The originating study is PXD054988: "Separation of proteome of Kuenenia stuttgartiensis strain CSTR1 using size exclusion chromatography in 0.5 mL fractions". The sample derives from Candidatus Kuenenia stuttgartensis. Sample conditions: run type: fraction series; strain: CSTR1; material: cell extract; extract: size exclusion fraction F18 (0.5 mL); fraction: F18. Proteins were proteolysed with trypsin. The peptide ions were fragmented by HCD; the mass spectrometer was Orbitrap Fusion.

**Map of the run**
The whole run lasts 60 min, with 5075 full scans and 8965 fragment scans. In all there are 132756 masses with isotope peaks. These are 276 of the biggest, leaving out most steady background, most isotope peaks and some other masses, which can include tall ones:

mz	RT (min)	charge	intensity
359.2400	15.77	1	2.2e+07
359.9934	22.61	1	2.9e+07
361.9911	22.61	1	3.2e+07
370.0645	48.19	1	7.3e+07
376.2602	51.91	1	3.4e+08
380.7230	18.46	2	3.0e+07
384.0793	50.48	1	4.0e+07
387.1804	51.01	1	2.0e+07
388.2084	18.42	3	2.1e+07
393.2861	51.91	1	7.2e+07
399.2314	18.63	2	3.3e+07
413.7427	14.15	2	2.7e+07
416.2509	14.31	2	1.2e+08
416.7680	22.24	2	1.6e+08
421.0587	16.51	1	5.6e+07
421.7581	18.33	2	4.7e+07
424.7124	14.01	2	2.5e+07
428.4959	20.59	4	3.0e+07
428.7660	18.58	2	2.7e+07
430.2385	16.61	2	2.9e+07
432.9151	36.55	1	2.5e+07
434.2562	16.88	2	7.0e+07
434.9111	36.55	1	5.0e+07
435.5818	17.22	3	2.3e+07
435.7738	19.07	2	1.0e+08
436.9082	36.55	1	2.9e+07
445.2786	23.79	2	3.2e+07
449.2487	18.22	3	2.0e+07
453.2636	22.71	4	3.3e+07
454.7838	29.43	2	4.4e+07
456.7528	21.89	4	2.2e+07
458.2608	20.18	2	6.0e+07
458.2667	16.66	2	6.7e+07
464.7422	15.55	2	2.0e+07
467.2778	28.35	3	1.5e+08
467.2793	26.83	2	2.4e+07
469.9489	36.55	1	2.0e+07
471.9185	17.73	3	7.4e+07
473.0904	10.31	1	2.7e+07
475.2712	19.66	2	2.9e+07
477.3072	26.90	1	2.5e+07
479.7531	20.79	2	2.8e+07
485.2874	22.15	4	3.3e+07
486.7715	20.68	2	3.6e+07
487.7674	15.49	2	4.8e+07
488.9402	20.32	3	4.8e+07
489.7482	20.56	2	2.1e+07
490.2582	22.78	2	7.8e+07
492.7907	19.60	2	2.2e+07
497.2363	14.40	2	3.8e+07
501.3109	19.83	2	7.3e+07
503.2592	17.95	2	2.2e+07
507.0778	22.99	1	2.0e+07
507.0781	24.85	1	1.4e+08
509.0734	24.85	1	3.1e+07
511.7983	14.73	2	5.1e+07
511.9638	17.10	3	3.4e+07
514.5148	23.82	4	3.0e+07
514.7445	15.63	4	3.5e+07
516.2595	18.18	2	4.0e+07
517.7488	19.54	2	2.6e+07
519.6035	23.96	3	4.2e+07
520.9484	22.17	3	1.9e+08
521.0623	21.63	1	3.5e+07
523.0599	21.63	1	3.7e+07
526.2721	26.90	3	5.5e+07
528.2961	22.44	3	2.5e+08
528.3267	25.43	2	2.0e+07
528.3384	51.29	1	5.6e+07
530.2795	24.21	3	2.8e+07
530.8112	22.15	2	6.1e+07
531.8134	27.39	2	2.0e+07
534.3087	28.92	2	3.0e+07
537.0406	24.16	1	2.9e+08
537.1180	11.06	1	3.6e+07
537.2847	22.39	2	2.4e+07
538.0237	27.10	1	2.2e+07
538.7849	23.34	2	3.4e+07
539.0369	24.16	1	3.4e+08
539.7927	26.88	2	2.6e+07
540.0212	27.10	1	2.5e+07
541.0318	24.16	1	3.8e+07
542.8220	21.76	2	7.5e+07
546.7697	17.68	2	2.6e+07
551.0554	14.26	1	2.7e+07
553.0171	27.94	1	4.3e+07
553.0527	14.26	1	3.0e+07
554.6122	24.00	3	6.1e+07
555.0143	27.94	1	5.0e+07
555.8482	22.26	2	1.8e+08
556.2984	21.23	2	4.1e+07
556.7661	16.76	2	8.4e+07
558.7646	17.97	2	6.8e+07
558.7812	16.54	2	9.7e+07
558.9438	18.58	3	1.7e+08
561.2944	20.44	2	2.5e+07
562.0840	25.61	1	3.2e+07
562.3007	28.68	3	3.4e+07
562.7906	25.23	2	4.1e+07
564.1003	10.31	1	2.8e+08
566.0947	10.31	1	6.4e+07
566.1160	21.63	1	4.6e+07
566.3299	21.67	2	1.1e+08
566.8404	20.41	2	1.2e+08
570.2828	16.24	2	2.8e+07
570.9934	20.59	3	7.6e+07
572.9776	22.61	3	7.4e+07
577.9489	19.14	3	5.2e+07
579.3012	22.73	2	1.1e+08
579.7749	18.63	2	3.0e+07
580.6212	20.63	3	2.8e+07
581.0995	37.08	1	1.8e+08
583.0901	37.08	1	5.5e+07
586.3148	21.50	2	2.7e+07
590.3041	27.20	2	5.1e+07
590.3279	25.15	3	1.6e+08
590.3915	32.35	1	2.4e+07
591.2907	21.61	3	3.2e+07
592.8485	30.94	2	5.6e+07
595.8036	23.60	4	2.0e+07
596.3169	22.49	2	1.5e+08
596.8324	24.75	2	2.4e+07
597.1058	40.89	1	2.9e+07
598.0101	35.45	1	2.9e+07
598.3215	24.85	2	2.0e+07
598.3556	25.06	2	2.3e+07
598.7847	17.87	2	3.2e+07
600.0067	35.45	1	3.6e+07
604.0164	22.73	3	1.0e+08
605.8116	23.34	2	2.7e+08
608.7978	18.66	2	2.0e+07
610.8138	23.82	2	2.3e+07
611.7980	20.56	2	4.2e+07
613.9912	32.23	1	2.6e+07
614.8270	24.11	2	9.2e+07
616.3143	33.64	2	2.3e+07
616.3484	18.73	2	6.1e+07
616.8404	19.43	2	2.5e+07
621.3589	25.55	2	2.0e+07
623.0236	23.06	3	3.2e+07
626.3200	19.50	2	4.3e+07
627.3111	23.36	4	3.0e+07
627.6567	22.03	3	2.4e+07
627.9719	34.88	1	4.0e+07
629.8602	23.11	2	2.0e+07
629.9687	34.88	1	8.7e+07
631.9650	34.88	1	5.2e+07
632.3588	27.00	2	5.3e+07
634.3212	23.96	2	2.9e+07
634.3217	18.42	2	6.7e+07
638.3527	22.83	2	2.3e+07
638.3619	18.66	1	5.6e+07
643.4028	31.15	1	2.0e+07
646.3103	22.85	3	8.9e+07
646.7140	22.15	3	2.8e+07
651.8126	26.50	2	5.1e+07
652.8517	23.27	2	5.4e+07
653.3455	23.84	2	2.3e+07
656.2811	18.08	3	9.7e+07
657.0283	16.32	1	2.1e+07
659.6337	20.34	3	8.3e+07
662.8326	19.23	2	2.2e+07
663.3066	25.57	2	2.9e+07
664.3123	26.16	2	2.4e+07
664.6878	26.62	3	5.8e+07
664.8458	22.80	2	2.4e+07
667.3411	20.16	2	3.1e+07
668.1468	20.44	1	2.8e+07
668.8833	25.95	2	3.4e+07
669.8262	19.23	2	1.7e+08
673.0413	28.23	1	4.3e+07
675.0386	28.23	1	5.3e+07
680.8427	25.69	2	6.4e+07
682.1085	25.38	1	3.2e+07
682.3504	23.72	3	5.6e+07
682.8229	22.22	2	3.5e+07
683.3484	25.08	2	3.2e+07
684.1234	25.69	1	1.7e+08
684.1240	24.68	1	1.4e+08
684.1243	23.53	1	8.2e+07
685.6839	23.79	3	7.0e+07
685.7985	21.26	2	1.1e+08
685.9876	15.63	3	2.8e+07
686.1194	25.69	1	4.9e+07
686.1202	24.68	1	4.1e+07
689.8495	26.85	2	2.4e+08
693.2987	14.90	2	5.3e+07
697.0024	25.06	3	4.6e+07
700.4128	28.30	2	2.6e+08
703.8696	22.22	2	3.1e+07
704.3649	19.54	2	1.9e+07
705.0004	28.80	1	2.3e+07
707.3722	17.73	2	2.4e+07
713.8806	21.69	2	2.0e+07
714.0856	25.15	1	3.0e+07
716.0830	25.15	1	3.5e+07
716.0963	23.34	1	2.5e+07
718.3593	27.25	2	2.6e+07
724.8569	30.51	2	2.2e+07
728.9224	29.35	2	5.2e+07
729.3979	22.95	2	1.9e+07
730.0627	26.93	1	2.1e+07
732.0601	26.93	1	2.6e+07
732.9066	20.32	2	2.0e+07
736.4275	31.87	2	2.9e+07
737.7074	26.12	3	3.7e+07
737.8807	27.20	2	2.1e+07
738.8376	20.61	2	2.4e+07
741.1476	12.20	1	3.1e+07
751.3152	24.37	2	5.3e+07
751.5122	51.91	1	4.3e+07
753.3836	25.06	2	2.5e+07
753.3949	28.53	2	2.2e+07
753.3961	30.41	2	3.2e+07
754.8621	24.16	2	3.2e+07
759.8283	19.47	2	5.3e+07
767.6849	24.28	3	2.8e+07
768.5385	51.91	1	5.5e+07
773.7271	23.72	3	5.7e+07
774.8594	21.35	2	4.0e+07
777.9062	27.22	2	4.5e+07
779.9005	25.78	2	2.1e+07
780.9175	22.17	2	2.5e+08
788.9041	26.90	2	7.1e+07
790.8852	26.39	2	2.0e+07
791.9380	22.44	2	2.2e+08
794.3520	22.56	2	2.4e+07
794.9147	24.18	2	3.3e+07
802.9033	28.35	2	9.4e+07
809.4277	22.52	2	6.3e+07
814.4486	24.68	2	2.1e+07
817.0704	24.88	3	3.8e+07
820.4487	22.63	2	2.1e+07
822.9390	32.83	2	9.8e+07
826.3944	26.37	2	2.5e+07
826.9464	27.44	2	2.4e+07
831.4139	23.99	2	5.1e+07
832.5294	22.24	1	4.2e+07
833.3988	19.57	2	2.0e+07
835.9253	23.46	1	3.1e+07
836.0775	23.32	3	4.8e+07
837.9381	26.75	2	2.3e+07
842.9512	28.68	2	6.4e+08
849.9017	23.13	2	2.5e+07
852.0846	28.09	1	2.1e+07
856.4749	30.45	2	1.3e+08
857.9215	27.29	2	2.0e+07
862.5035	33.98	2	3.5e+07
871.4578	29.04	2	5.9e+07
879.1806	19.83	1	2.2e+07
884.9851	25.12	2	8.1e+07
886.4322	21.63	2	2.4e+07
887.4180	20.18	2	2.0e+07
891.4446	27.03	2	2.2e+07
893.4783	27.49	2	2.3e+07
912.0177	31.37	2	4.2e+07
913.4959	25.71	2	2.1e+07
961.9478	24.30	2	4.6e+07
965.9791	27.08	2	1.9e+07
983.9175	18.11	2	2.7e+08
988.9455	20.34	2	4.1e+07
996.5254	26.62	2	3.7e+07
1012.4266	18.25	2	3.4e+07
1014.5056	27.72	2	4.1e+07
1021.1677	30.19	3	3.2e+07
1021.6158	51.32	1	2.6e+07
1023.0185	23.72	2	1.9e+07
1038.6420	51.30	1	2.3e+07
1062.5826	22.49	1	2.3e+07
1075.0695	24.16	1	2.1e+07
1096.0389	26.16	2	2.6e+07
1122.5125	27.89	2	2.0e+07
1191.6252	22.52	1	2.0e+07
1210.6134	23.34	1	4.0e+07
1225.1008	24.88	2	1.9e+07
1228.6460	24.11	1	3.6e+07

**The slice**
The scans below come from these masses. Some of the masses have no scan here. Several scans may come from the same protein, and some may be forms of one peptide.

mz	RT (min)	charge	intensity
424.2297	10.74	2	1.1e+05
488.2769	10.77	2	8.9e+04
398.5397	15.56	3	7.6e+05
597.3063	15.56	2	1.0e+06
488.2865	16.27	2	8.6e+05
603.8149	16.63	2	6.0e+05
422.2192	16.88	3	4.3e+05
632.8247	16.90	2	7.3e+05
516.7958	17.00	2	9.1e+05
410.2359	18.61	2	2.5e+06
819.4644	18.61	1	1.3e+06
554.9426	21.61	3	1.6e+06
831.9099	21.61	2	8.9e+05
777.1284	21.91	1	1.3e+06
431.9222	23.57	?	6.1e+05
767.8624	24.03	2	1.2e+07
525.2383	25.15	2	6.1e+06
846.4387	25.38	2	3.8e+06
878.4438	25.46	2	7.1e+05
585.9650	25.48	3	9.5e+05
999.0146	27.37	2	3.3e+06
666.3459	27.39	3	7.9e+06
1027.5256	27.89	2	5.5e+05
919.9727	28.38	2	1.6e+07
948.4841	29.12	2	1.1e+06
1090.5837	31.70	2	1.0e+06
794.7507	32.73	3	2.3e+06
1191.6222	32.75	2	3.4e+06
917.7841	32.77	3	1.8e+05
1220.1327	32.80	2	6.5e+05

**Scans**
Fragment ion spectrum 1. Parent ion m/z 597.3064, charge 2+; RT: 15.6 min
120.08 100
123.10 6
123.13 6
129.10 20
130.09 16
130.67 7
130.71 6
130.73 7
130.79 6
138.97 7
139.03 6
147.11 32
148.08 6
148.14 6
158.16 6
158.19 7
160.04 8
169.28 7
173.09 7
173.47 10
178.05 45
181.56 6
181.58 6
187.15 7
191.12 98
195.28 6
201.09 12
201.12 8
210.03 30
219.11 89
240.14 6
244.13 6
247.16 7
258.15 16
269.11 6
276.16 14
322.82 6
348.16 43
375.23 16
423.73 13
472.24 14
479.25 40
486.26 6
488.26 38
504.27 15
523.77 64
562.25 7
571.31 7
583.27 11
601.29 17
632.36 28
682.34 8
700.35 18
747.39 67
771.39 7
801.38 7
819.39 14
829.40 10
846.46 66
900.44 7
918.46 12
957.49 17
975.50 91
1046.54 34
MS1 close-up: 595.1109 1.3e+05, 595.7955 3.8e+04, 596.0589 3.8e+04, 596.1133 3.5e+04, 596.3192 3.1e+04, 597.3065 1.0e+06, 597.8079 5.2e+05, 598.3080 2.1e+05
Interpreted peaks:
120.08  imm F
129.10  y1-H2O
130.09  y1-NH3
147.11  y1
173.09  AE-CO internal
191.12  a2
201.09  AE internal
219.11  b2
244.13  DK internal
258.15  y2-H2O
276.16  y2
348.16  b3
375.23  y3
423.73  y7^2+
472.24  EVDK internal
479.25  y8-H2O^2+
486.26  y4-H2O
488.26  y8^2+
504.27  y4
523.77  y9^2+
562.25  b5
632.36  y5
747.39  y6
801.38  b7-H2O
819.39  b7
846.46  y7
918.46  b8
957.49  y8-H2O
975.50  y8
1046.54  y9
Proposed sequence: FAEVDKEVEK 0.99
From: LL-diaminopimelate aminotransferase (dapC, Q1Q3U7, Kuenenia stuttgartiensis)

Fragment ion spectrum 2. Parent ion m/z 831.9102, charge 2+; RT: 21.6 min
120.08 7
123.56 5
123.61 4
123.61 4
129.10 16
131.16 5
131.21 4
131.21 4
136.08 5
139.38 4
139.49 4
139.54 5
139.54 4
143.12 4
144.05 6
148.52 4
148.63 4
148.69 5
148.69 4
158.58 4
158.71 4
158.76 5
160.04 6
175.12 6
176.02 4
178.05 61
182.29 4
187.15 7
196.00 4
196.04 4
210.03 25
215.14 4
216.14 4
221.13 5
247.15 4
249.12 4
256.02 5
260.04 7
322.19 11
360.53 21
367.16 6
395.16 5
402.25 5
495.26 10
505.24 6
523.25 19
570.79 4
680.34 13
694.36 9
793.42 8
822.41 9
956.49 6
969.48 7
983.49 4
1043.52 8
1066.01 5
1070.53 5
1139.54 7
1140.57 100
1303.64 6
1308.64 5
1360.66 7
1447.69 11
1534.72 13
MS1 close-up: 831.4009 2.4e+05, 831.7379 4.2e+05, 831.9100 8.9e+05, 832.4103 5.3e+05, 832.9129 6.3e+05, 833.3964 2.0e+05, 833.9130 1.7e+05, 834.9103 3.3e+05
Interpreted peaks:
120.08  imm F
136.08  imm Y
175.12  y1
216.14  b2
322.19  y2
395.16  SSGY internal
495.26  a5
505.24  b5-H2O
523.25  b5
570.79  y10^2+
680.34  y6
793.42  y7
956.49  y8
983.49  b9
1043.52  y9
1140.57  y10
1303.64  y11
1360.66  y12
1447.69  y13
1534.72  y14
Proposed sequence: KSSGYPSYIGTAEFR 0.99
From: LL-diaminopimelate aminotransferase (dapC, Q1Q3U7, Kuenenia stuttgartiensis)

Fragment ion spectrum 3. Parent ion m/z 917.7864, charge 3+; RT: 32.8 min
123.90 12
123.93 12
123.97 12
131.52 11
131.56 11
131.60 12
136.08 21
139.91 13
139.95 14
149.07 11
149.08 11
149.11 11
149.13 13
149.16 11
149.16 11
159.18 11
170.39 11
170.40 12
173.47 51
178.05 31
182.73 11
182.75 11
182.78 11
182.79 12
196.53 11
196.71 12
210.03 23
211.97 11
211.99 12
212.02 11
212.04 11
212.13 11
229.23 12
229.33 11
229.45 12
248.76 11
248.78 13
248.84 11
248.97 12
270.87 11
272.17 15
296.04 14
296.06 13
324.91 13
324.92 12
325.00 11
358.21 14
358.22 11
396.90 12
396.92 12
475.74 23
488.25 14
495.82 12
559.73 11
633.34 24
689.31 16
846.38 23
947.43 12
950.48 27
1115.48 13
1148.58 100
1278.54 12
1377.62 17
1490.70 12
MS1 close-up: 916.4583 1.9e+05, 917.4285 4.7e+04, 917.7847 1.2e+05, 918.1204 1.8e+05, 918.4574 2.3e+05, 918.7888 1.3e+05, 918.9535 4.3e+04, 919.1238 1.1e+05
Interpreted peaks:
136.08  imm Y
475.74  y8^2+
633.34  y5
689.31  b12^2+
846.38  b7
950.48  y8
1115.48  b10
1148.58  y10
1278.54  b11
1377.62  b12
1490.70  b13
Proposed sequence: FHEGFIDPGDYVIIPTPGYPPYTR 0.90
From: LL-diaminopimelate aminotransferase (dapC, Q1Q3U7, Kuenenia stuttgartiensis)

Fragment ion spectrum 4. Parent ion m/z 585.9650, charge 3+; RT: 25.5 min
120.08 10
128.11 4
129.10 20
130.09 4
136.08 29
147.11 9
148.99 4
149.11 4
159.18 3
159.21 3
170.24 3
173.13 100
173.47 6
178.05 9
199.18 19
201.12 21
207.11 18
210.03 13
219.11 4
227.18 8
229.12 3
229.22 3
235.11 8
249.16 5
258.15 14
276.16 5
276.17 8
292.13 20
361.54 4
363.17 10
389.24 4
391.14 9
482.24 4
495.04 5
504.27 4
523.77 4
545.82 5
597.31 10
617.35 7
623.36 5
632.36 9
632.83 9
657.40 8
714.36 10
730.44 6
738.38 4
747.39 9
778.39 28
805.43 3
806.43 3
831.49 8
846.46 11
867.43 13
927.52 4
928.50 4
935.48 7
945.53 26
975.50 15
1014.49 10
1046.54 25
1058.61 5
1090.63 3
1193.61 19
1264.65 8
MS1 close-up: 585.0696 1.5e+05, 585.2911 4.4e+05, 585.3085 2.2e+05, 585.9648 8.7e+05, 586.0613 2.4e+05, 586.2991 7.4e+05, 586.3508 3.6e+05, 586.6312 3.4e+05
Against scan 1, the neutral mass is about 562.27 Da heavier. Shared peaks include that scan's y2, y4, y5, y6, y7, y8, y9 and y9^2+.
Interpreted peaks:
120.08  imm F
129.10  y1-H2O
130.09  y1-NH3
136.08  imm Y
147.11  y1
173.13  a2
201.12  b2
207.11  AY-CO internal
219.11  AF internal
229.12  EV internal
235.11  AY internal
258.15  b3
276.16  y2
292.13  GAY internal
363.17  GAYA internal
504.27  y4
523.77  y9^2+
597.31  y10^2+
632.36  y5
632.83  y11^2+
714.36  y12^2+
747.39  y6
778.39  y14^2+
846.46  y7
975.50  y8
1046.54  y9
1193.61  y10
1264.65  y11
Proposed sequence: SIGAYAFAEVDKEVEK 0.99
From: LL-diaminopimelate aminotransferase (dapC, Q1Q3U7, Kuenenia stuttgartiensis)

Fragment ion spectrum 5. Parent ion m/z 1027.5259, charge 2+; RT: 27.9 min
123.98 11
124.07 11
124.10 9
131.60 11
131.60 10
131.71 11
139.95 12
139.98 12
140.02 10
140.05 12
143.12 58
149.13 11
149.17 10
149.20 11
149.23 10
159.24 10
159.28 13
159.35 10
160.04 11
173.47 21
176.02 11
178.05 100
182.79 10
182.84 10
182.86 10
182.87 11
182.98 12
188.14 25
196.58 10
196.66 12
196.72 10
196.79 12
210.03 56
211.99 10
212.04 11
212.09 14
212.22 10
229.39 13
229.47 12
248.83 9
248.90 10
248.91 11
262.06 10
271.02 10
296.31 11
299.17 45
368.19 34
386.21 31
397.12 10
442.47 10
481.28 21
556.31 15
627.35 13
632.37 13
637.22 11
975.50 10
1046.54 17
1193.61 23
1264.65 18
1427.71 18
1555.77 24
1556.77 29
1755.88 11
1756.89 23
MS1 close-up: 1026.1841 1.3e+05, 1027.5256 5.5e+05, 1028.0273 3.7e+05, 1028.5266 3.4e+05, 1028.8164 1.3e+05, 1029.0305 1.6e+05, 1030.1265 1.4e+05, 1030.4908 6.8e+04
Against scan 4, this peptide measures about 298.16 Da heavier. Recurring here: that scan's y5, y8, y9, y10 and y11. Moved by the same mass: that scan's b3 to 556.31 (b5 here).
Interpreted peaks:
143.12  a1
299.17  b2
368.19  b3-H2O
386.21  b3
481.28  b4-H2O
556.31  b5
627.35  b6
632.37  y5
975.50  y8
1046.54  y9
1193.61  y10
1264.65  y11
1427.71  y12
1555.77  y14
1556.77  y14 isotope
1755.88  y16
1756.89  y16 isotope
Proposed sequence: (cam)-LQSIGAYAFAEVDKEVEK 0.70
From: LL-diaminopimelate aminotransferase (dapC, Q1Q3U7, Kuenenia stuttgartiensis), if the peptide is right

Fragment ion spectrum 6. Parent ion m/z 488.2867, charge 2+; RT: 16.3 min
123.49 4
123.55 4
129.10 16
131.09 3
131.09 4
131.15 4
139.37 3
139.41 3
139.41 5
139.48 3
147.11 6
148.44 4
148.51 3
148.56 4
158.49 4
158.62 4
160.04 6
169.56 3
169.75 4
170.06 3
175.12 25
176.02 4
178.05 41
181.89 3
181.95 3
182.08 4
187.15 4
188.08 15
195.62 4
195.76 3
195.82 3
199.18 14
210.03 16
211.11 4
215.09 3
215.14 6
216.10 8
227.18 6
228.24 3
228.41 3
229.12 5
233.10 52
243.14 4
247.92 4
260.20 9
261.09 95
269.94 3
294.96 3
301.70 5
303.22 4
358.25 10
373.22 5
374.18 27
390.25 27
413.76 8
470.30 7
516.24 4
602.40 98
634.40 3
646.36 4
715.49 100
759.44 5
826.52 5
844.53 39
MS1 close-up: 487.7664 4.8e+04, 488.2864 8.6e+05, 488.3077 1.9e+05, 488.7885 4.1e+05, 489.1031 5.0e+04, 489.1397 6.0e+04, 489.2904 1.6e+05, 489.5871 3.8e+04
Interpreted peaks:
175.12  y1
199.18  II-CO internal
215.14  EI-CO internal
227.18  II internal
233.10  a2
243.14  EI internal
261.09  b2
301.70  y5^2+
303.22  y2
358.25  y6^2+
373.22  y3-NH3
374.18  b3
390.25  y3
413.76  y7-H2O^2+
602.40  y5
715.49  y6
826.52  y7-H2O
844.53  y7
Proposed sequence: MEIIVSKR 0.99
From: LL-diaminopimelate aminotransferase (dapC, Q1Q3U7, Kuenenia stuttgartiensis)

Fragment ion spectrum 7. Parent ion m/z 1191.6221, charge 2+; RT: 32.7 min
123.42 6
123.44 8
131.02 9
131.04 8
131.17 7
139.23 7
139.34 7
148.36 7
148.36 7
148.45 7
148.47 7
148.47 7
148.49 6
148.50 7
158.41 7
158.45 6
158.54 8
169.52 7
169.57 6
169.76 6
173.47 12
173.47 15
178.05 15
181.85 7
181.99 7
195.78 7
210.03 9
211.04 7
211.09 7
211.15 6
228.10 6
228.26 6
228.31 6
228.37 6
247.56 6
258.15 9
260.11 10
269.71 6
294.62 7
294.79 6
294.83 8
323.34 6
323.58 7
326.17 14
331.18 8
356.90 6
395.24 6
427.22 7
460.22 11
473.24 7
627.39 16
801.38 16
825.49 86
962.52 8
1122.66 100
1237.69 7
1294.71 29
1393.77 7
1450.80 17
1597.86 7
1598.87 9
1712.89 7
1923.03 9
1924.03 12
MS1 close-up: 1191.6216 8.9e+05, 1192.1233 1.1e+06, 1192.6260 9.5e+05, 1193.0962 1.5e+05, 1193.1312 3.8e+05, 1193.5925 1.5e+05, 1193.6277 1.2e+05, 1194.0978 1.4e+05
Interpreted peaks:
211.15  PI internal
258.15  GVT internal
260.11  b3
326.17  PID internal
427.22  TPID internal
460.22  b5
473.24  PIDF internal
627.39  y5
825.49  y7
1122.66  y10
1237.69  y11
1294.71  y12
1393.77  y13
1450.80  y14
1597.86  y15
1598.87  y15 isotope
1712.89  y16
1923.03  y18
1924.03  y18 isotope
Proposed sequence: AMGVTPIDFGVGDPTVPTPEIIR 0.99
From: LL-diaminopimelate aminotransferase (dapC, Q1Q3U7, Kuenenia stuttgartiensis)

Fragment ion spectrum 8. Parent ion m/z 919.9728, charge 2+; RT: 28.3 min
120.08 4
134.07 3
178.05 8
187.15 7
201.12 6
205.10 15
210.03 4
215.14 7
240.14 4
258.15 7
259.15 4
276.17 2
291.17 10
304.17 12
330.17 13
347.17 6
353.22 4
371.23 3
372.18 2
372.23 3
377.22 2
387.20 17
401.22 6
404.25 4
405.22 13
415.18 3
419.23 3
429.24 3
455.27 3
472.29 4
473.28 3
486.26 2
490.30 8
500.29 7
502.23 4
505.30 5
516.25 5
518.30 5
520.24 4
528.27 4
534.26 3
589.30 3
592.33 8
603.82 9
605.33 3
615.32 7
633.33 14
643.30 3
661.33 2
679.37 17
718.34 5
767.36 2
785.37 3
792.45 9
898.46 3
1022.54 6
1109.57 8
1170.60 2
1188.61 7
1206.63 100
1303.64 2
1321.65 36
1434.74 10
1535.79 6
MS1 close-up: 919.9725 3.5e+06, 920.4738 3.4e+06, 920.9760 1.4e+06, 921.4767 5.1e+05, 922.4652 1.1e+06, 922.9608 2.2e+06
Interpreted peaks:
120.08  imm F
187.15  TL-CO internal
201.12  VT internal
205.10  b2
215.14  TL internal
240.14  GVT-H2O internal
258.15  GVT internal
276.17  a3
291.17  y3
304.17  b3
330.17  TLD internal
371.23  GVTL internal
377.22  a4
387.20  b4-H2O
404.25  y4
405.22  b4
415.18  PSTE internal
429.24  VTLD internal
490.30  a5
500.29  b5-H2O
505.30  y5
518.30  b5
528.27  PSTEI internal
592.33  y6
603.82  y12^2+
605.33  a6
615.32  b6-H2O
633.33  b6
661.33  y13^2+
679.37  y7
792.45  y8
1022.54  y10
1109.57  y11
1188.61  y12-H2O
1206.63  y12
1303.64  y13-H2O
1321.65  y13
1434.74  y14
1535.79  y15
Proposed sequence: FGVTLDPSTEISSTIGSK 0.99
From: LL-diaminopimelate aminotransferase (dapC, Q1Q3U7, Kuenenia stuttgartiensis)

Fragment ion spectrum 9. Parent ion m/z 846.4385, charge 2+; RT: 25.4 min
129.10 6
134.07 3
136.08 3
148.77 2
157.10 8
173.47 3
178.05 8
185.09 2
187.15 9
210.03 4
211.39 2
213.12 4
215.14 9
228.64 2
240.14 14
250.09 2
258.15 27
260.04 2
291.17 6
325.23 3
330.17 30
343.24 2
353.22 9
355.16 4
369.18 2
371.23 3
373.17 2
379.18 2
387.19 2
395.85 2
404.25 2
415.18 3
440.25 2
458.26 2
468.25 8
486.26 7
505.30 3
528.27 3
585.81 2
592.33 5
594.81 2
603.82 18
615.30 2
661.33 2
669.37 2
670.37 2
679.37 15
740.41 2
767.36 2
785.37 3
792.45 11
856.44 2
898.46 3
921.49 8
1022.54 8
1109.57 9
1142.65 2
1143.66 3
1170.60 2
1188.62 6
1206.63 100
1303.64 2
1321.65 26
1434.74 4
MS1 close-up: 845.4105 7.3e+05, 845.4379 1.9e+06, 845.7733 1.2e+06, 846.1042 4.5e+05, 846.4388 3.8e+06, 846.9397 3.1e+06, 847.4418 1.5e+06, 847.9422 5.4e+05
Compared with scan 8, the neutral mass is about 147.07 Da lighter. Recurring here: that scan's y8, y10, y11, y12, y12^2+, y13, y13^2+ and y14. Moved by the same mass: that scan's b3 to 157.10 (b2 here), b4 to 258.15 (b3 here), b5 to 371.23 (b4 here), b6 to 486.26 (b5 here).
Interpreted peaks:
129.10  a2
157.10  b2
185.09  PS internal
187.15  TL-CO internal
215.14  TL internal
240.14  b3-H2O
258.15  b3
291.17  y3
330.17  TLD internal
343.24  a4
353.22  b4-H2O
371.23  b4
404.25  y4
415.18  PSTE internal
458.26  a5
468.25  b5-H2O
486.26  b5
505.30  y5
528.27  PSTEI internal
592.33  y6
594.81  y12-H2O^2+
603.82  y12^2+
615.30  PSTEIS internal
661.33  y13^2+
679.37  y7
792.45  y8
921.49  y9
1022.54  y10
1109.57  y11
1188.62  y12-H2O
1206.63  y12
1303.64  y13-H2O
1321.65  y13
1434.74  y14
Proposed sequence: GVTLDPSTEISSTIGSK 0.99
From: LL-diaminopimelate aminotransferase (dapC, Q1Q3U7, Kuenenia stuttgartiensis)

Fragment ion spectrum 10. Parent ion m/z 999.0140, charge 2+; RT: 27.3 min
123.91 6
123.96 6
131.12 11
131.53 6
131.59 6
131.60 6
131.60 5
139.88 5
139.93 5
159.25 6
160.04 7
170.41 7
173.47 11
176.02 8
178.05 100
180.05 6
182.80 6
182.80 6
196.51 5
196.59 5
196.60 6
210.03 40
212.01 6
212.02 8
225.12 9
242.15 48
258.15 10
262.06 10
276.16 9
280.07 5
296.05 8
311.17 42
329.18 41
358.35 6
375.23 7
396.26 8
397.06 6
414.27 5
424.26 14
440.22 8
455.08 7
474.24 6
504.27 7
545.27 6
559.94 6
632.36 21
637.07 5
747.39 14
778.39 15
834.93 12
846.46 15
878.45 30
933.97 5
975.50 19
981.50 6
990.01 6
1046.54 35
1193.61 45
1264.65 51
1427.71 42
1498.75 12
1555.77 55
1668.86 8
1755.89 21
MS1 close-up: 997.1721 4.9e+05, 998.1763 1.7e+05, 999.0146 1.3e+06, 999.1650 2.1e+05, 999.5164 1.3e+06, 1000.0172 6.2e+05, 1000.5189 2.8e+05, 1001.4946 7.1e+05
Relative to scan 4, the neutral mass is about 241.14 Da heavier. The peaks in common include scan 4's y5, y6, y7, y8, y9, y10, y11 and y14^2+. Moved by the same mass, divided by the ion's charge: scan 4's y12^2+ to 834.93 (y15^2+ here).
Interpreted peaks:
225.12  b2-NH3
242.15  b2
258.15  y2-H2O
276.16  y2
311.17  b3-H2O
329.18  b3
375.23  y3
424.26  b4-H2O
504.27  y4
632.36  y5
747.39  y6
778.39  y14^2+
834.93  y15^2+
846.46  y7
878.45  y16^2+
933.97  y17-NH3^2+
975.50  y8
990.01  precursor-H2O^2+
1046.54  y9
1193.61  y10
1264.65  y11
1427.71  y12
1498.75  y13
1555.77  y14
1668.86  y15
1755.89  y16
Proposed sequence: LQSIGAYAFAEVDKEVEK 0.99
From: LL-diaminopimelate aminotransferase (dapC, Q1Q3U7, Kuenenia stuttgartiensis)

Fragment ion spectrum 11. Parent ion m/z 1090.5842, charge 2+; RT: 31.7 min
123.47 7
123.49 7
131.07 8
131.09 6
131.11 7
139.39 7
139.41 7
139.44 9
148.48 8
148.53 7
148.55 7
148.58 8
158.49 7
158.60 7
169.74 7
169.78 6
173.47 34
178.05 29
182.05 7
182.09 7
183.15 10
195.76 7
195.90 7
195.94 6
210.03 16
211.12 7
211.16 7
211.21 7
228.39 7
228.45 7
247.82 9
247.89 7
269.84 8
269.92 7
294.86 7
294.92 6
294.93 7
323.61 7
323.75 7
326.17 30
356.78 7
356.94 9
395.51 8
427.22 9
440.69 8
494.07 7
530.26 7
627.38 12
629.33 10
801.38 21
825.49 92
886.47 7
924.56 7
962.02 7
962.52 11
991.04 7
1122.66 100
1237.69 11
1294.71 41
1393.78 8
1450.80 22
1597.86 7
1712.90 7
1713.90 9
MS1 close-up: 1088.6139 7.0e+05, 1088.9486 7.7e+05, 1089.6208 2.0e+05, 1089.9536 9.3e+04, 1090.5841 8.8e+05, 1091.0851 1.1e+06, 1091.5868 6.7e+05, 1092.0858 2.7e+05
Compared with scan 7, the neutral mass is about 202.08 Da lighter. Recurring here: scan 7's y7, y10, y11, y12, y13, y14, y15 and y16.
Interpreted peaks:
326.17  PID internal
427.22  TPID internal
530.26  PIDFG internal
627.38  y5
629.33  PIDFGV internal
825.49  y7
886.47  b9
924.56  y8
962.02  y18^2+
962.52  y18^2+ isotope
1122.66  y10
1237.69  y11
1294.71  y12
1393.78  y13
1450.80  y14
1597.86  y15
1712.90  y16
1713.90  y16 isotope
Proposed sequence: GVTPIDFGVGDPTVPTPEIIR 0.99
From: LL-diaminopimelate aminotransferase (dapC, Q1Q3U7, Kuenenia stuttgartiensis)

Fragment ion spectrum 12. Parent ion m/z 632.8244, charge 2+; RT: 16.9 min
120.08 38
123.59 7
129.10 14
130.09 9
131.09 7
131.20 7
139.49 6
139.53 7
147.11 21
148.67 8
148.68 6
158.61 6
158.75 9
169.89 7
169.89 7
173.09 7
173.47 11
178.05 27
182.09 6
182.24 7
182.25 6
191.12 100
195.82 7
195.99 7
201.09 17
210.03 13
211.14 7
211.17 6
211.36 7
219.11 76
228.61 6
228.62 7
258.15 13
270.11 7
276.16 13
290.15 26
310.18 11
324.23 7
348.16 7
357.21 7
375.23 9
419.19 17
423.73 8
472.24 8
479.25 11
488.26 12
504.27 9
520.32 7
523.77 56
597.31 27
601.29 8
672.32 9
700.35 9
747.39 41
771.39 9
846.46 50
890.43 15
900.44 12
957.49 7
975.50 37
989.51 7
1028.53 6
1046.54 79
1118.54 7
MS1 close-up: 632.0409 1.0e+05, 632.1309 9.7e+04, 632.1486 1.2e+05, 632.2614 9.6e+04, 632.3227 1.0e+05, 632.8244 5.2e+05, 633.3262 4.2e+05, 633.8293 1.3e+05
Relative to scan 1, this peptide measures about 71.04 Da heavier. Shared peaks include that scan's y4, y6, y7, y7^2+, y8, y8^2+, y9 and y9^2+. Moved by the same mass: scan 1's b2 to 290.15 (b3 here), b3 to 419.19 (b4 here), b7 to 890.43 (b8 here), b8 to 989.51 (b9 here).
Interpreted peaks:
120.08  imm F
129.10  y1-H2O
130.09  y1-NH3
147.11  y1
173.09  AE-CO internal
191.12  a2
201.09  AE internal
219.11  b2
258.15  y2-H2O
276.16  y2
290.15  b3
348.16  FAE internal
357.21  y3-H2O
375.23  y3
419.19  b4
423.73  y7^2+
472.24  EVDK internal
479.25  y8-H2O^2+
488.26  y8^2+
504.27  y4
523.77  y9^2+
597.31  y10^2+
747.39  y6
846.46  y7
890.43  b8
957.49  y8-H2O
975.50  y8
989.51  b9
1028.53  y9-H2O
1046.54  y9
1118.54  b10
Proposed sequence: AFAEVDKEVEK 0.99
From: LL-diaminopimelate aminotransferase (dapC, Q1Q3U7, Kuenenia stuttgartiensis)

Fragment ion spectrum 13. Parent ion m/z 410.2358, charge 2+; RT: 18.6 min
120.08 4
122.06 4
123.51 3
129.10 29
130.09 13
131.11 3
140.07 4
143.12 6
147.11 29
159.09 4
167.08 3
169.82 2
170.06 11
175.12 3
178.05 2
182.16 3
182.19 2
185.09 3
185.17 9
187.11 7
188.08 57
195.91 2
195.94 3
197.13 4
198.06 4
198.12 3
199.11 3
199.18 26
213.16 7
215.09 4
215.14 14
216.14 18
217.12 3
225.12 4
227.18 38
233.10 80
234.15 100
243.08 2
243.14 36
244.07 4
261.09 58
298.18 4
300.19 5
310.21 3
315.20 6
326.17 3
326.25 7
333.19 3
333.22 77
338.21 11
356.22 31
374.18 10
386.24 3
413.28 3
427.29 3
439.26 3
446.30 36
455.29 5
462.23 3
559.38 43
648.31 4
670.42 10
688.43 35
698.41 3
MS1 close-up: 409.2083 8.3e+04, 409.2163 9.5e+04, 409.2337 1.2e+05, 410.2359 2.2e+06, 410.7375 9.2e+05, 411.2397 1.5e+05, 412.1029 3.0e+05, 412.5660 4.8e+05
Against scan 6, the neutral mass is about 156.10 Da lighter. The peaks in common include that scan's b2 and b3. Shifted by that mass: scan 6's y2 to 147.11 (y1 here), y3 to 234.15 (y2 here), y5 to 446.30 (y4 here), y6 to 559.38 (y5 here), y7 to 688.43 (y6 here).
Interpreted peaks:
129.10  y1-H2O
130.09  y1-NH3
147.11  y1
185.17  IV-CO internal
187.11  VS internal
199.18  II-CO internal
213.16  IV internal
215.14  y4-NH3^2+
216.14  y2-H2O
217.12  y2-NH3
225.12  EI-H2O internal
227.18  II internal
233.10  a2
234.15  y2
243.08  b2-H2O
243.14  EI internal
261.09  b2
300.19  IVS internal
315.20  y3-H2O
326.25  IIV internal
333.22  y3
338.21  EII-H2O internal
356.22  EII internal
374.18  b3
413.28  IIVS internal
446.30  y4
455.29  EIIV internal
559.38  y5
670.42  y6-H2O
688.43  y6
Proposed sequence: MEIIVSK 0.99
From: LL-diaminopimelate aminotransferase (dapC, Q1Q3U7, Kuenenia stuttgartiensis)

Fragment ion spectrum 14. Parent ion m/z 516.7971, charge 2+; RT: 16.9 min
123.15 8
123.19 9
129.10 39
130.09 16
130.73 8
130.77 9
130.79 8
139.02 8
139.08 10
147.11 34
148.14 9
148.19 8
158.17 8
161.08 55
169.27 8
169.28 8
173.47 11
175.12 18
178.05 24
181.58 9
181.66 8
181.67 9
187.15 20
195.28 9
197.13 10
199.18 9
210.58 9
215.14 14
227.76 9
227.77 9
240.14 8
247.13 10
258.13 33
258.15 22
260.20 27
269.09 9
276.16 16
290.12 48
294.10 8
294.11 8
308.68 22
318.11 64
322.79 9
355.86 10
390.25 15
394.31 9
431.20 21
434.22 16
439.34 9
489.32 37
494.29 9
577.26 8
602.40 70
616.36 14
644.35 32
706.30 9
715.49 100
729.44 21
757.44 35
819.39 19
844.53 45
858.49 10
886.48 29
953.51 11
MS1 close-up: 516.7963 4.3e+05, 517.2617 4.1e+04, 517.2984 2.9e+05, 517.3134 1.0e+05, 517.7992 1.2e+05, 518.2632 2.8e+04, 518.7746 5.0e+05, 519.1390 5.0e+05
Compared with scan 6, the neutral mass is about 57.02 Da heavier. The peaks in common include that scan's y1, y3, y5, y6 and y7. Moved by the same mass: scan 6's b2 to 318.11, b3 to 431.20.
Interpreted peaks:
161.08  a1
175.12  y1
290.12  a2
318.11  b2
390.25  y3
431.20  b3
489.32  y4
602.40  y5
715.49  y6
844.53  y7
858.49  b7
Proposed sequence: (cam)-MEIIVSKR 0.85
From: LL-diaminopimelate aminotransferase (dapC, Q1Q3U7, Kuenenia stuttgartiensis)

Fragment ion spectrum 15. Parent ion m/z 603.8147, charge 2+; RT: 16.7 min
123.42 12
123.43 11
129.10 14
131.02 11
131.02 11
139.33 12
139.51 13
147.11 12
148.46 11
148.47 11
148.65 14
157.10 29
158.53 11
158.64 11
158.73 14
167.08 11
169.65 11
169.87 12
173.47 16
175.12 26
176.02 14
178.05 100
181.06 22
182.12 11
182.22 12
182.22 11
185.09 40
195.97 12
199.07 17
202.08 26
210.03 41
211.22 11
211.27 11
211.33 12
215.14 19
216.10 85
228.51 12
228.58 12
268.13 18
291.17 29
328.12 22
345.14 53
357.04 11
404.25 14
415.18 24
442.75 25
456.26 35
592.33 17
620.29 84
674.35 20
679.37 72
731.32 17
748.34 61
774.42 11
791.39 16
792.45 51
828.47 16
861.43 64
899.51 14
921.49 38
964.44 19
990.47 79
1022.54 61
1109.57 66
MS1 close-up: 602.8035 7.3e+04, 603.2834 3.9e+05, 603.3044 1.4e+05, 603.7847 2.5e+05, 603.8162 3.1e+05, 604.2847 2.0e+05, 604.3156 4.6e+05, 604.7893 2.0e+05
Relative to scan 9, this peptide measures about 485.25 Da lighter. The peaks in common include that scan's y3, y4, y6, y7, y8, y9, y10 and y11.
Interpreted peaks:
129.10  y1-H2O
147.11  y1
157.10  a2
167.08  b2-H2O
185.09  b2
268.13  b3-H2O
291.17  y3
404.25  y4
415.18  b4
592.33  y6
679.37  y7
792.45  y8
921.49  y9
1022.54  y10
1109.57  y11
Proposed sequence: PSTEISSTIGSK 0.99
From: LL-diaminopimelate aminotransferase (dapC, Q1Q3U7, Kuenenia stuttgartiensis)

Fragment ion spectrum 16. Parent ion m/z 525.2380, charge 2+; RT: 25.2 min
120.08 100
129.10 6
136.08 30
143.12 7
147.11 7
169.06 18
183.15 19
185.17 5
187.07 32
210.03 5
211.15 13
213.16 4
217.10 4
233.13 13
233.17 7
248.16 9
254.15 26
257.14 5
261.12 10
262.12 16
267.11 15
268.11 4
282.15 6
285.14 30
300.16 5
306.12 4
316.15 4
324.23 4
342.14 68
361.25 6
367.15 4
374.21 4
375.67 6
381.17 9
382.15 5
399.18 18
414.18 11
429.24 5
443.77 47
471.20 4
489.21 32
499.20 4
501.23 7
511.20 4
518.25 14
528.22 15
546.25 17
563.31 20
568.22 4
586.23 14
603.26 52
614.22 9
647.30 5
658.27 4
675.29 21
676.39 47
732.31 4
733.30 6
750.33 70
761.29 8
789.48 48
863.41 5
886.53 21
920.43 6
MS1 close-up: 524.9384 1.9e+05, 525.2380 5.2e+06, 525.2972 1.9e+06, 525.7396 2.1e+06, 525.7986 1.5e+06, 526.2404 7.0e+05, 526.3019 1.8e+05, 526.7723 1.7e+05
Interpreted peaks:
120.08  imm F
169.06  b2-H2O
187.07  b2
257.14  FH-CO internal
262.12  FN internal
267.11  HE internal
282.15  b3-H2O
285.14  FH internal
300.16  b3
342.14  y3
367.15  y6-NH3^2+
375.67  y6^2+
399.18  NFH internal
414.18  FHE internal
471.20  y4-H2O
489.21  y4
528.22  NFHE internal
546.25  FNFH internal
586.23  y5-NH3
603.26  y5
732.31  y6-H2O
733.30  y6-NH3
750.33  y6
863.41  y7
920.43  y8
Proposed sequence: EGIFNFHEG 0.99
From: LL-diaminopimelate aminotransferase (dapC, Q1Q3U7, Kuenenia stuttgartiensis)

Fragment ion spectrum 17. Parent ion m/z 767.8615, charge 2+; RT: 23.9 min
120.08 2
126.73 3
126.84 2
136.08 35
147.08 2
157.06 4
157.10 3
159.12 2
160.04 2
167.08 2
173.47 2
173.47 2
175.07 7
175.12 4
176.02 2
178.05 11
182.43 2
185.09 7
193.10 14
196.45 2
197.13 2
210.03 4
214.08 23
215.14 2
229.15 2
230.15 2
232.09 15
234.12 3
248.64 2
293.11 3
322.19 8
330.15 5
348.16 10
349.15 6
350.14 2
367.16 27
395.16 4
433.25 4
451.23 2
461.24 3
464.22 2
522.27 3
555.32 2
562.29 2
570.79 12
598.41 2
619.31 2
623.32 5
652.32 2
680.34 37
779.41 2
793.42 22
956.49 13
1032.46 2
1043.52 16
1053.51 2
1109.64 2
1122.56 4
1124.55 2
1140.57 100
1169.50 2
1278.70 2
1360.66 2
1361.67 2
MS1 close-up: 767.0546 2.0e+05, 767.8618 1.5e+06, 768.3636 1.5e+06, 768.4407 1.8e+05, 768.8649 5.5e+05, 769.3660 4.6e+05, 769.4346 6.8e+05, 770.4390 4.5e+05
Against scan 2, the neutral mass is about 128.10 Da lighter. The peaks in common include that scan's y2, y6, y7, y8, y9, y10, y10^2+ and y12. Moved by the same mass: scan 2's b5 to 395.16 (b4 here).
Interpreted peaks:
120.08  imm F
136.08  imm Y
147.08  a2
157.06  b2-H2O
157.10  PS-CO internal
167.08  PS-H2O internal
175.07  b2
175.12  y1
185.09  PS internal
214.08  b3-H2O
232.09  b3
322.19  y2
330.15  YPS-H2O internal
348.16  YPS internal
367.16  a4
395.16  b4
451.23  y3
461.24  PSYI internal
522.27  y4
570.79  y10^2+
619.31  PSYIGT internal
623.32  y5
652.32  y11^2+
680.34  y6
793.42  y7
956.49  y8
1043.52  y9
1122.56  y10-H2O
1140.57  y10
1360.66  y12
1361.67  y12 isotope
Proposed sequence: SSGYPSYIGTAEFR 0.99
From: LL-diaminopimelate aminotransferase (dapC, Q1Q3U7, Kuenenia stuttgartiensis)

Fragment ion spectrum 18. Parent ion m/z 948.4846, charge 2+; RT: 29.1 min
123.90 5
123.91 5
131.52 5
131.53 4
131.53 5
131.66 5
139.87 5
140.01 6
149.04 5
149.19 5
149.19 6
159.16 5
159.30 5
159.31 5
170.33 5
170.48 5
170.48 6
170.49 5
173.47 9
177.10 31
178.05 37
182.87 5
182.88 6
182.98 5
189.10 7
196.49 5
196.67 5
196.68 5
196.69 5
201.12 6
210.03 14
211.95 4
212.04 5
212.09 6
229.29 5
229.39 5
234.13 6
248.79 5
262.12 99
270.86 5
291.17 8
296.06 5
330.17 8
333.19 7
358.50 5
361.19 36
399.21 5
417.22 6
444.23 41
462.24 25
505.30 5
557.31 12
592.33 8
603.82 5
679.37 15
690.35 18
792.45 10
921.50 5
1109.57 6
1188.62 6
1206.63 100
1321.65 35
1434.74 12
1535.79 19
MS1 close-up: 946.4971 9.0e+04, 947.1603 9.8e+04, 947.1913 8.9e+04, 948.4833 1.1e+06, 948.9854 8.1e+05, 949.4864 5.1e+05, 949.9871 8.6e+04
Relative to scan 8, this peptide measures about 57.02 Da heavier. Shared peaks include that scan's y7, y8, y11, y12, y12^2+, y13, y14 and y15. Moved by the same mass: that scan's b2 to 262.12, b3 to 361.19, b4 to 462.24, b6 to 690.35.
Interpreted peaks:
177.10  a1
201.12  VT internal
234.13  a2
262.12  b2
291.17  y3
330.17  TLD internal
333.19  a3
361.19  b3
444.23  b4-H2O
462.24  b4
505.30  y5
557.31  b5-H2O
592.33  y6
603.82  y12^2+
679.37  y7
690.35  b6
792.45  y8
921.50  y9
1109.57  y11
1188.62  y12-H2O
1206.63  y12
1321.65  y13
1434.74  y14
1535.79  y15
Proposed sequence: (cam)-FGVTLDPSTEISSTIGSK 0.75
From: LL-diaminopimelate aminotransferase (dapC, Q1Q3U7, Kuenenia stuttgartiensis), if the peptide is right

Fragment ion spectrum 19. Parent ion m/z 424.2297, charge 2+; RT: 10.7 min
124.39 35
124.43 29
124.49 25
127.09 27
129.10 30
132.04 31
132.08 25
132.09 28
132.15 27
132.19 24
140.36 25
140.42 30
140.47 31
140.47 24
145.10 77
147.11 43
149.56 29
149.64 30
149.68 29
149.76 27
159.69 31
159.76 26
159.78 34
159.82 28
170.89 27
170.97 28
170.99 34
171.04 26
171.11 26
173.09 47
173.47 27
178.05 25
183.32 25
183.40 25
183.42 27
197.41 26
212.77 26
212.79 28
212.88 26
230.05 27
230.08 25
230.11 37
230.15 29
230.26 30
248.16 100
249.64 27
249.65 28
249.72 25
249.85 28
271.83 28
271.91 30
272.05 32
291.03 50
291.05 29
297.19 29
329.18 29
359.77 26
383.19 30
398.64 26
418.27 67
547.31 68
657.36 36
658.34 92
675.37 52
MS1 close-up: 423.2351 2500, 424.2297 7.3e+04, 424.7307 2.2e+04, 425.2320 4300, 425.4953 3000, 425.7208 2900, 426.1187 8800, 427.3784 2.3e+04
Interpreted peaks:
129.10  y1-H2O
145.10  a2
147.11  y1
173.09  b2
230.15  y2-H2O
248.16  y2
329.18  y6-H2O^2+
418.27  y4
547.31  y5
657.36  y6-H2O
658.34  y6-NH3
675.37  y6
Proposed sequence: ATQEGITK 0.99
From: LL-diaminopimelate aminotransferase (dapC, Q1Q3U7, Kuenenia stuttgartiensis)

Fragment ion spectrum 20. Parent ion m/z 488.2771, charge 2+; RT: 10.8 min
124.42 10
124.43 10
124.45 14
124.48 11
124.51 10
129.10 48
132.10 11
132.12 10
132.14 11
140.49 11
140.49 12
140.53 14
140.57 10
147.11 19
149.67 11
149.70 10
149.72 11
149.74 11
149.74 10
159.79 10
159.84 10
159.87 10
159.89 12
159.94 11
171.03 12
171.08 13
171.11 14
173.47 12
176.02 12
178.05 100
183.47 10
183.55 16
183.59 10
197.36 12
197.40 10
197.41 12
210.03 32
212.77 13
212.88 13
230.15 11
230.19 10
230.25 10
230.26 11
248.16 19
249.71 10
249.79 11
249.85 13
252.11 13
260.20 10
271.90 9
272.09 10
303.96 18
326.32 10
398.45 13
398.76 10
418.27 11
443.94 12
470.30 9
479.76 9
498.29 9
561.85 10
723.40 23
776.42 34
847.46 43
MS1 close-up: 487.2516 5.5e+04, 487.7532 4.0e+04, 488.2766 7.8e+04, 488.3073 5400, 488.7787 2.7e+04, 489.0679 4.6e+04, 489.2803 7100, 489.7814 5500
Compared with scan 19, the neutral mass is about 128.09 Da heavier. The peaks in common include scan 19's y1, y2 and y4.
Interpreted peaks:
129.10  y1-H2O
147.11  y1
230.15  y2-H2O
248.16  y2
418.27  y4
479.76  precursor-NH3^2+
776.42  y7
847.46  y8
Proposed sequence: KATQEGITK 0.99
From: LL-diaminopimelate aminotransferase (dapC, Q1Q3U7, Kuenenia stuttgartiensis)

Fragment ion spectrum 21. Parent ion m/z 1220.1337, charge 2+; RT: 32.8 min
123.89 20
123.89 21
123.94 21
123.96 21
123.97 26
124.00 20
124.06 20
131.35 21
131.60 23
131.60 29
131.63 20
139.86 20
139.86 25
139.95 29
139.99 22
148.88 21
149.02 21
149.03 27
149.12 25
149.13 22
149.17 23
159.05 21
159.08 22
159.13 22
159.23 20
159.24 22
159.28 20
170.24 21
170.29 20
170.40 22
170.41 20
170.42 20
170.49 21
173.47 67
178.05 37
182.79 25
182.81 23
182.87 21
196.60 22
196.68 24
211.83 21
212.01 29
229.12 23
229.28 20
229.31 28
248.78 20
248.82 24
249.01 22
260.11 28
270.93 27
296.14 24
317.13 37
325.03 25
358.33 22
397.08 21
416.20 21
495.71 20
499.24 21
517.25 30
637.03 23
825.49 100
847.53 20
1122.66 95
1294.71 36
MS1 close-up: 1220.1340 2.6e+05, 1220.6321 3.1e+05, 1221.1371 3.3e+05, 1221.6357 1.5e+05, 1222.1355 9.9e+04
Interpreted peaks:
260.11  b2
317.13  b3
416.20  b4
499.24  b5-H2O
517.25  b5
825.49  y7
1122.66  y10
1294.71  y12
Proposed sequence: (cam)-AMGVTPIDFGVGDPTVPTPEIIR 0.40
From: LL-diaminopimelate aminotransferase (dapC, Q1Q3U7, Kuenenia stuttgartiensis), if the peptide is right

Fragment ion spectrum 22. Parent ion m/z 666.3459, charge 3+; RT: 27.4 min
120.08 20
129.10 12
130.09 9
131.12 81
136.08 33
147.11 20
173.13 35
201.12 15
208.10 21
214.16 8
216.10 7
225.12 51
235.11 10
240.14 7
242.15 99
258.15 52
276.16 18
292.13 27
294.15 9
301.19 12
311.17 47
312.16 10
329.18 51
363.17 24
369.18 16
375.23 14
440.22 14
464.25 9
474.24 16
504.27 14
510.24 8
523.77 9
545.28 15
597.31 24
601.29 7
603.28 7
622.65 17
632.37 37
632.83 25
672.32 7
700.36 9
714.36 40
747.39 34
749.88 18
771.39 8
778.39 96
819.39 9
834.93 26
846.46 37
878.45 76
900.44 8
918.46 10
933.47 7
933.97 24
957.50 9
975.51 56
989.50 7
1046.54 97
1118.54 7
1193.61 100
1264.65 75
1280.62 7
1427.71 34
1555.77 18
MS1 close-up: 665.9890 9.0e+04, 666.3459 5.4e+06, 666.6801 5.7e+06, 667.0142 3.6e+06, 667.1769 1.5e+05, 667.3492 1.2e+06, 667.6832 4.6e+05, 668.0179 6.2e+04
The same neutral mass as scan 10, in a different charge state and at about the same time. The peaks in common include that scan's y9, y10, y11, y12, y14, y14^2+, y15^2+ and y16^2+.
Interpreted peaks:
120.08  imm F
129.10  y1-H2O
130.09  y1-NH3
136.08  imm Y
147.11  y1
173.13  SI-CO internal
201.12  SI internal
214.16  a2
216.10  QS internal
225.12  b2-NH3
235.11  AY internal
242.15  b2
258.15  y2-H2O
276.16  y2
292.13  GAY internal
301.19  a3
311.17  b3-H2O
312.16  b3-NH3
329.18  b3
363.17  GAYA internal
375.23  y3
504.27  y4
523.77  y9^2+
597.31  y10^2+
632.37  y5
632.83  y11^2+
714.36  y12^2+
747.39  y6
749.88  y13^2+
778.39  y14^2+
834.93  y15^2+
846.46  y7
878.45  y16^2+
933.97  y17-NH3^2+
957.50  y8-H2O
975.51  y8
1046.54  y9
1193.61  y10
1264.65  y11
1427.71  y12
1555.77  y14
Proposed sequence: LQSIGAYAFAEVDKEVEK 0.99
From: LL-diaminopimelate aminotransferase (dapC, Q1Q3U7, Kuenenia stuttgartiensis)

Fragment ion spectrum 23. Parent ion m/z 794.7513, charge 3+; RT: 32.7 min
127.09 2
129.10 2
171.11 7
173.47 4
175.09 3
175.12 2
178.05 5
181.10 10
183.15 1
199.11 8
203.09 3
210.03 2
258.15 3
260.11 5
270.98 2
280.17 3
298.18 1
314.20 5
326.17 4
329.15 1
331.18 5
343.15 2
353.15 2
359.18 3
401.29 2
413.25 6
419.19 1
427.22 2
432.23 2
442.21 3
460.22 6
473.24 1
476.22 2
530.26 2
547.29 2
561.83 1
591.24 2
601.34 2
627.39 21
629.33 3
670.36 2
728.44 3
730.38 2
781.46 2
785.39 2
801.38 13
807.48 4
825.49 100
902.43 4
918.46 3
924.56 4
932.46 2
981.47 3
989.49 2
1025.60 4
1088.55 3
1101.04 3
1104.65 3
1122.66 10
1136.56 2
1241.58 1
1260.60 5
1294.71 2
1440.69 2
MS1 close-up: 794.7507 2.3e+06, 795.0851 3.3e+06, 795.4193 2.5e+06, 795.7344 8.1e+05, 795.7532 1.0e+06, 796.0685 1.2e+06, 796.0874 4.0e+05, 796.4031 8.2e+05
The same neutral mass as scan 7, at another charge and at about the same time. Recurring here: that scan's b3, b5, y5, y7, y10 and y12.
Interpreted peaks:
171.11  TP-CO internal
175.09  a2
175.12  y1
181.10  TP-H2O internal
199.11  TP internal
203.09  b2
258.15  GVT internal
260.11  b3
280.17  VTP-H2O internal
298.18  VTP internal
314.20  y5^2+
326.17  PID internal
329.15  GVGD internal
331.18  a4
359.18  b4
401.29  y3
413.25  y7^2+
419.19  DFGV internal
427.22  TPID internal
432.23  a5
442.21  b5-H2O
460.22  b5
473.24  PIDF internal
530.26  PIDFG internal
561.83  y10^2+
627.39  y5
629.33  PIDFGV internal
670.36  b7
728.44  y6
785.39  b8
807.48  y7-H2O
825.49  y7
924.56  y8
932.46  b9
989.49  b10
1025.60  y9
1088.55  b11
1104.65  y10-H2O
1122.66  y10
1260.60  b13
1294.71  y12
1440.69  b15-H2O
Proposed sequence: AMGVTPIDFGVGDPTVPTPEIIR 0.99
From: LL-diaminopimelate aminotransferase (dapC, Q1Q3U7, Kuenenia stuttgartiensis)

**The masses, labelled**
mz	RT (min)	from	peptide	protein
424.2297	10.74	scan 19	ATQEGITK	dapC
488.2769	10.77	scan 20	KATQEGITK	dapC
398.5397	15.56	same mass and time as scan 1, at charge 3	FAEVDKEVEK	dapC
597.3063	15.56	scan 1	FAEVDKEVEK	dapC
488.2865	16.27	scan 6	MEIIVSKR	dapC
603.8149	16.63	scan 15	PSTEISSTIGSK	dapC
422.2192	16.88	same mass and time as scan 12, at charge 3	AFAEVDKEVEK	dapC
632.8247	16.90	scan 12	AFAEVDKEVEK	dapC
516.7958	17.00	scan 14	(cam)-MEIIVSKR	dapC
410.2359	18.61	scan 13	MEIIVSK	dapC
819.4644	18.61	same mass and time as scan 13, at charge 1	MEIIVSK	dapC
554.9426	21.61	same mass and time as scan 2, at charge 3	KSSGYPSYIGTAEFR	dapC
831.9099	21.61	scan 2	KSSGYPSYIGTAEFR	dapC
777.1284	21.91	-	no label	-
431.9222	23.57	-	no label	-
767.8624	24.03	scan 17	SSGYPSYIGTAEFR	dapC
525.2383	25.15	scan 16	EGIFNFHEG	dapC
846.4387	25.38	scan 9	GVTLDPSTEISSTIGSK	dapC
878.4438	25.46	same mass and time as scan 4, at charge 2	SIGAYAFAEVDKEVEK	dapC
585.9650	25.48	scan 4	SIGAYAFAEVDKEVEK	dapC
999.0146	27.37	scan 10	LQSIGAYAFAEVDKEVEK	dapC
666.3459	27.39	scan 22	LQSIGAYAFAEVDKEVEK	dapC
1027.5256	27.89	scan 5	(cam)-LQSIGAYAFAEVDKEVEK (uncertain)	dapC, if the peptide is right
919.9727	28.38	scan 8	FGVTLDPSTEISSTIGSK	dapC
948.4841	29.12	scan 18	(cam)-FGVTLDPSTEISSTIGSK (uncertain)	dapC, if the peptide is right
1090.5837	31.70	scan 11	GVTPIDFGVGDPTVPTPEIIR	dapC
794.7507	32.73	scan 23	AMGVTPIDFGVGDPTVPTPEIIR	dapC
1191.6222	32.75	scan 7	AMGVTPIDFGVGDPTVPTPEIIR	dapC
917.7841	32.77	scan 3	FHEGFIDPGDYVIIPTPGYPPYTR	dapC
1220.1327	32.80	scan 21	(cam)-AMGVTPIDFGVGDPTVPTPEIIR (only a guess)	dapC, if the peptide is right

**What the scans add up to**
- Scans 1, 2, 3, 4, 6, 7, 8, 9, 10, 11, 12, 13, 14, 15, 16, 17, 19, 20, 22 and 23: 17 peptides of LL-diaminopimelate aminotransferase (dapC, Q1Q3U7, Kuenenia stuttgartiensis). These scans cover residues 1-26, 29-60, 62-76 and 87-133 of its 395 residues. Scans 5, 18 and 21 may belong here too.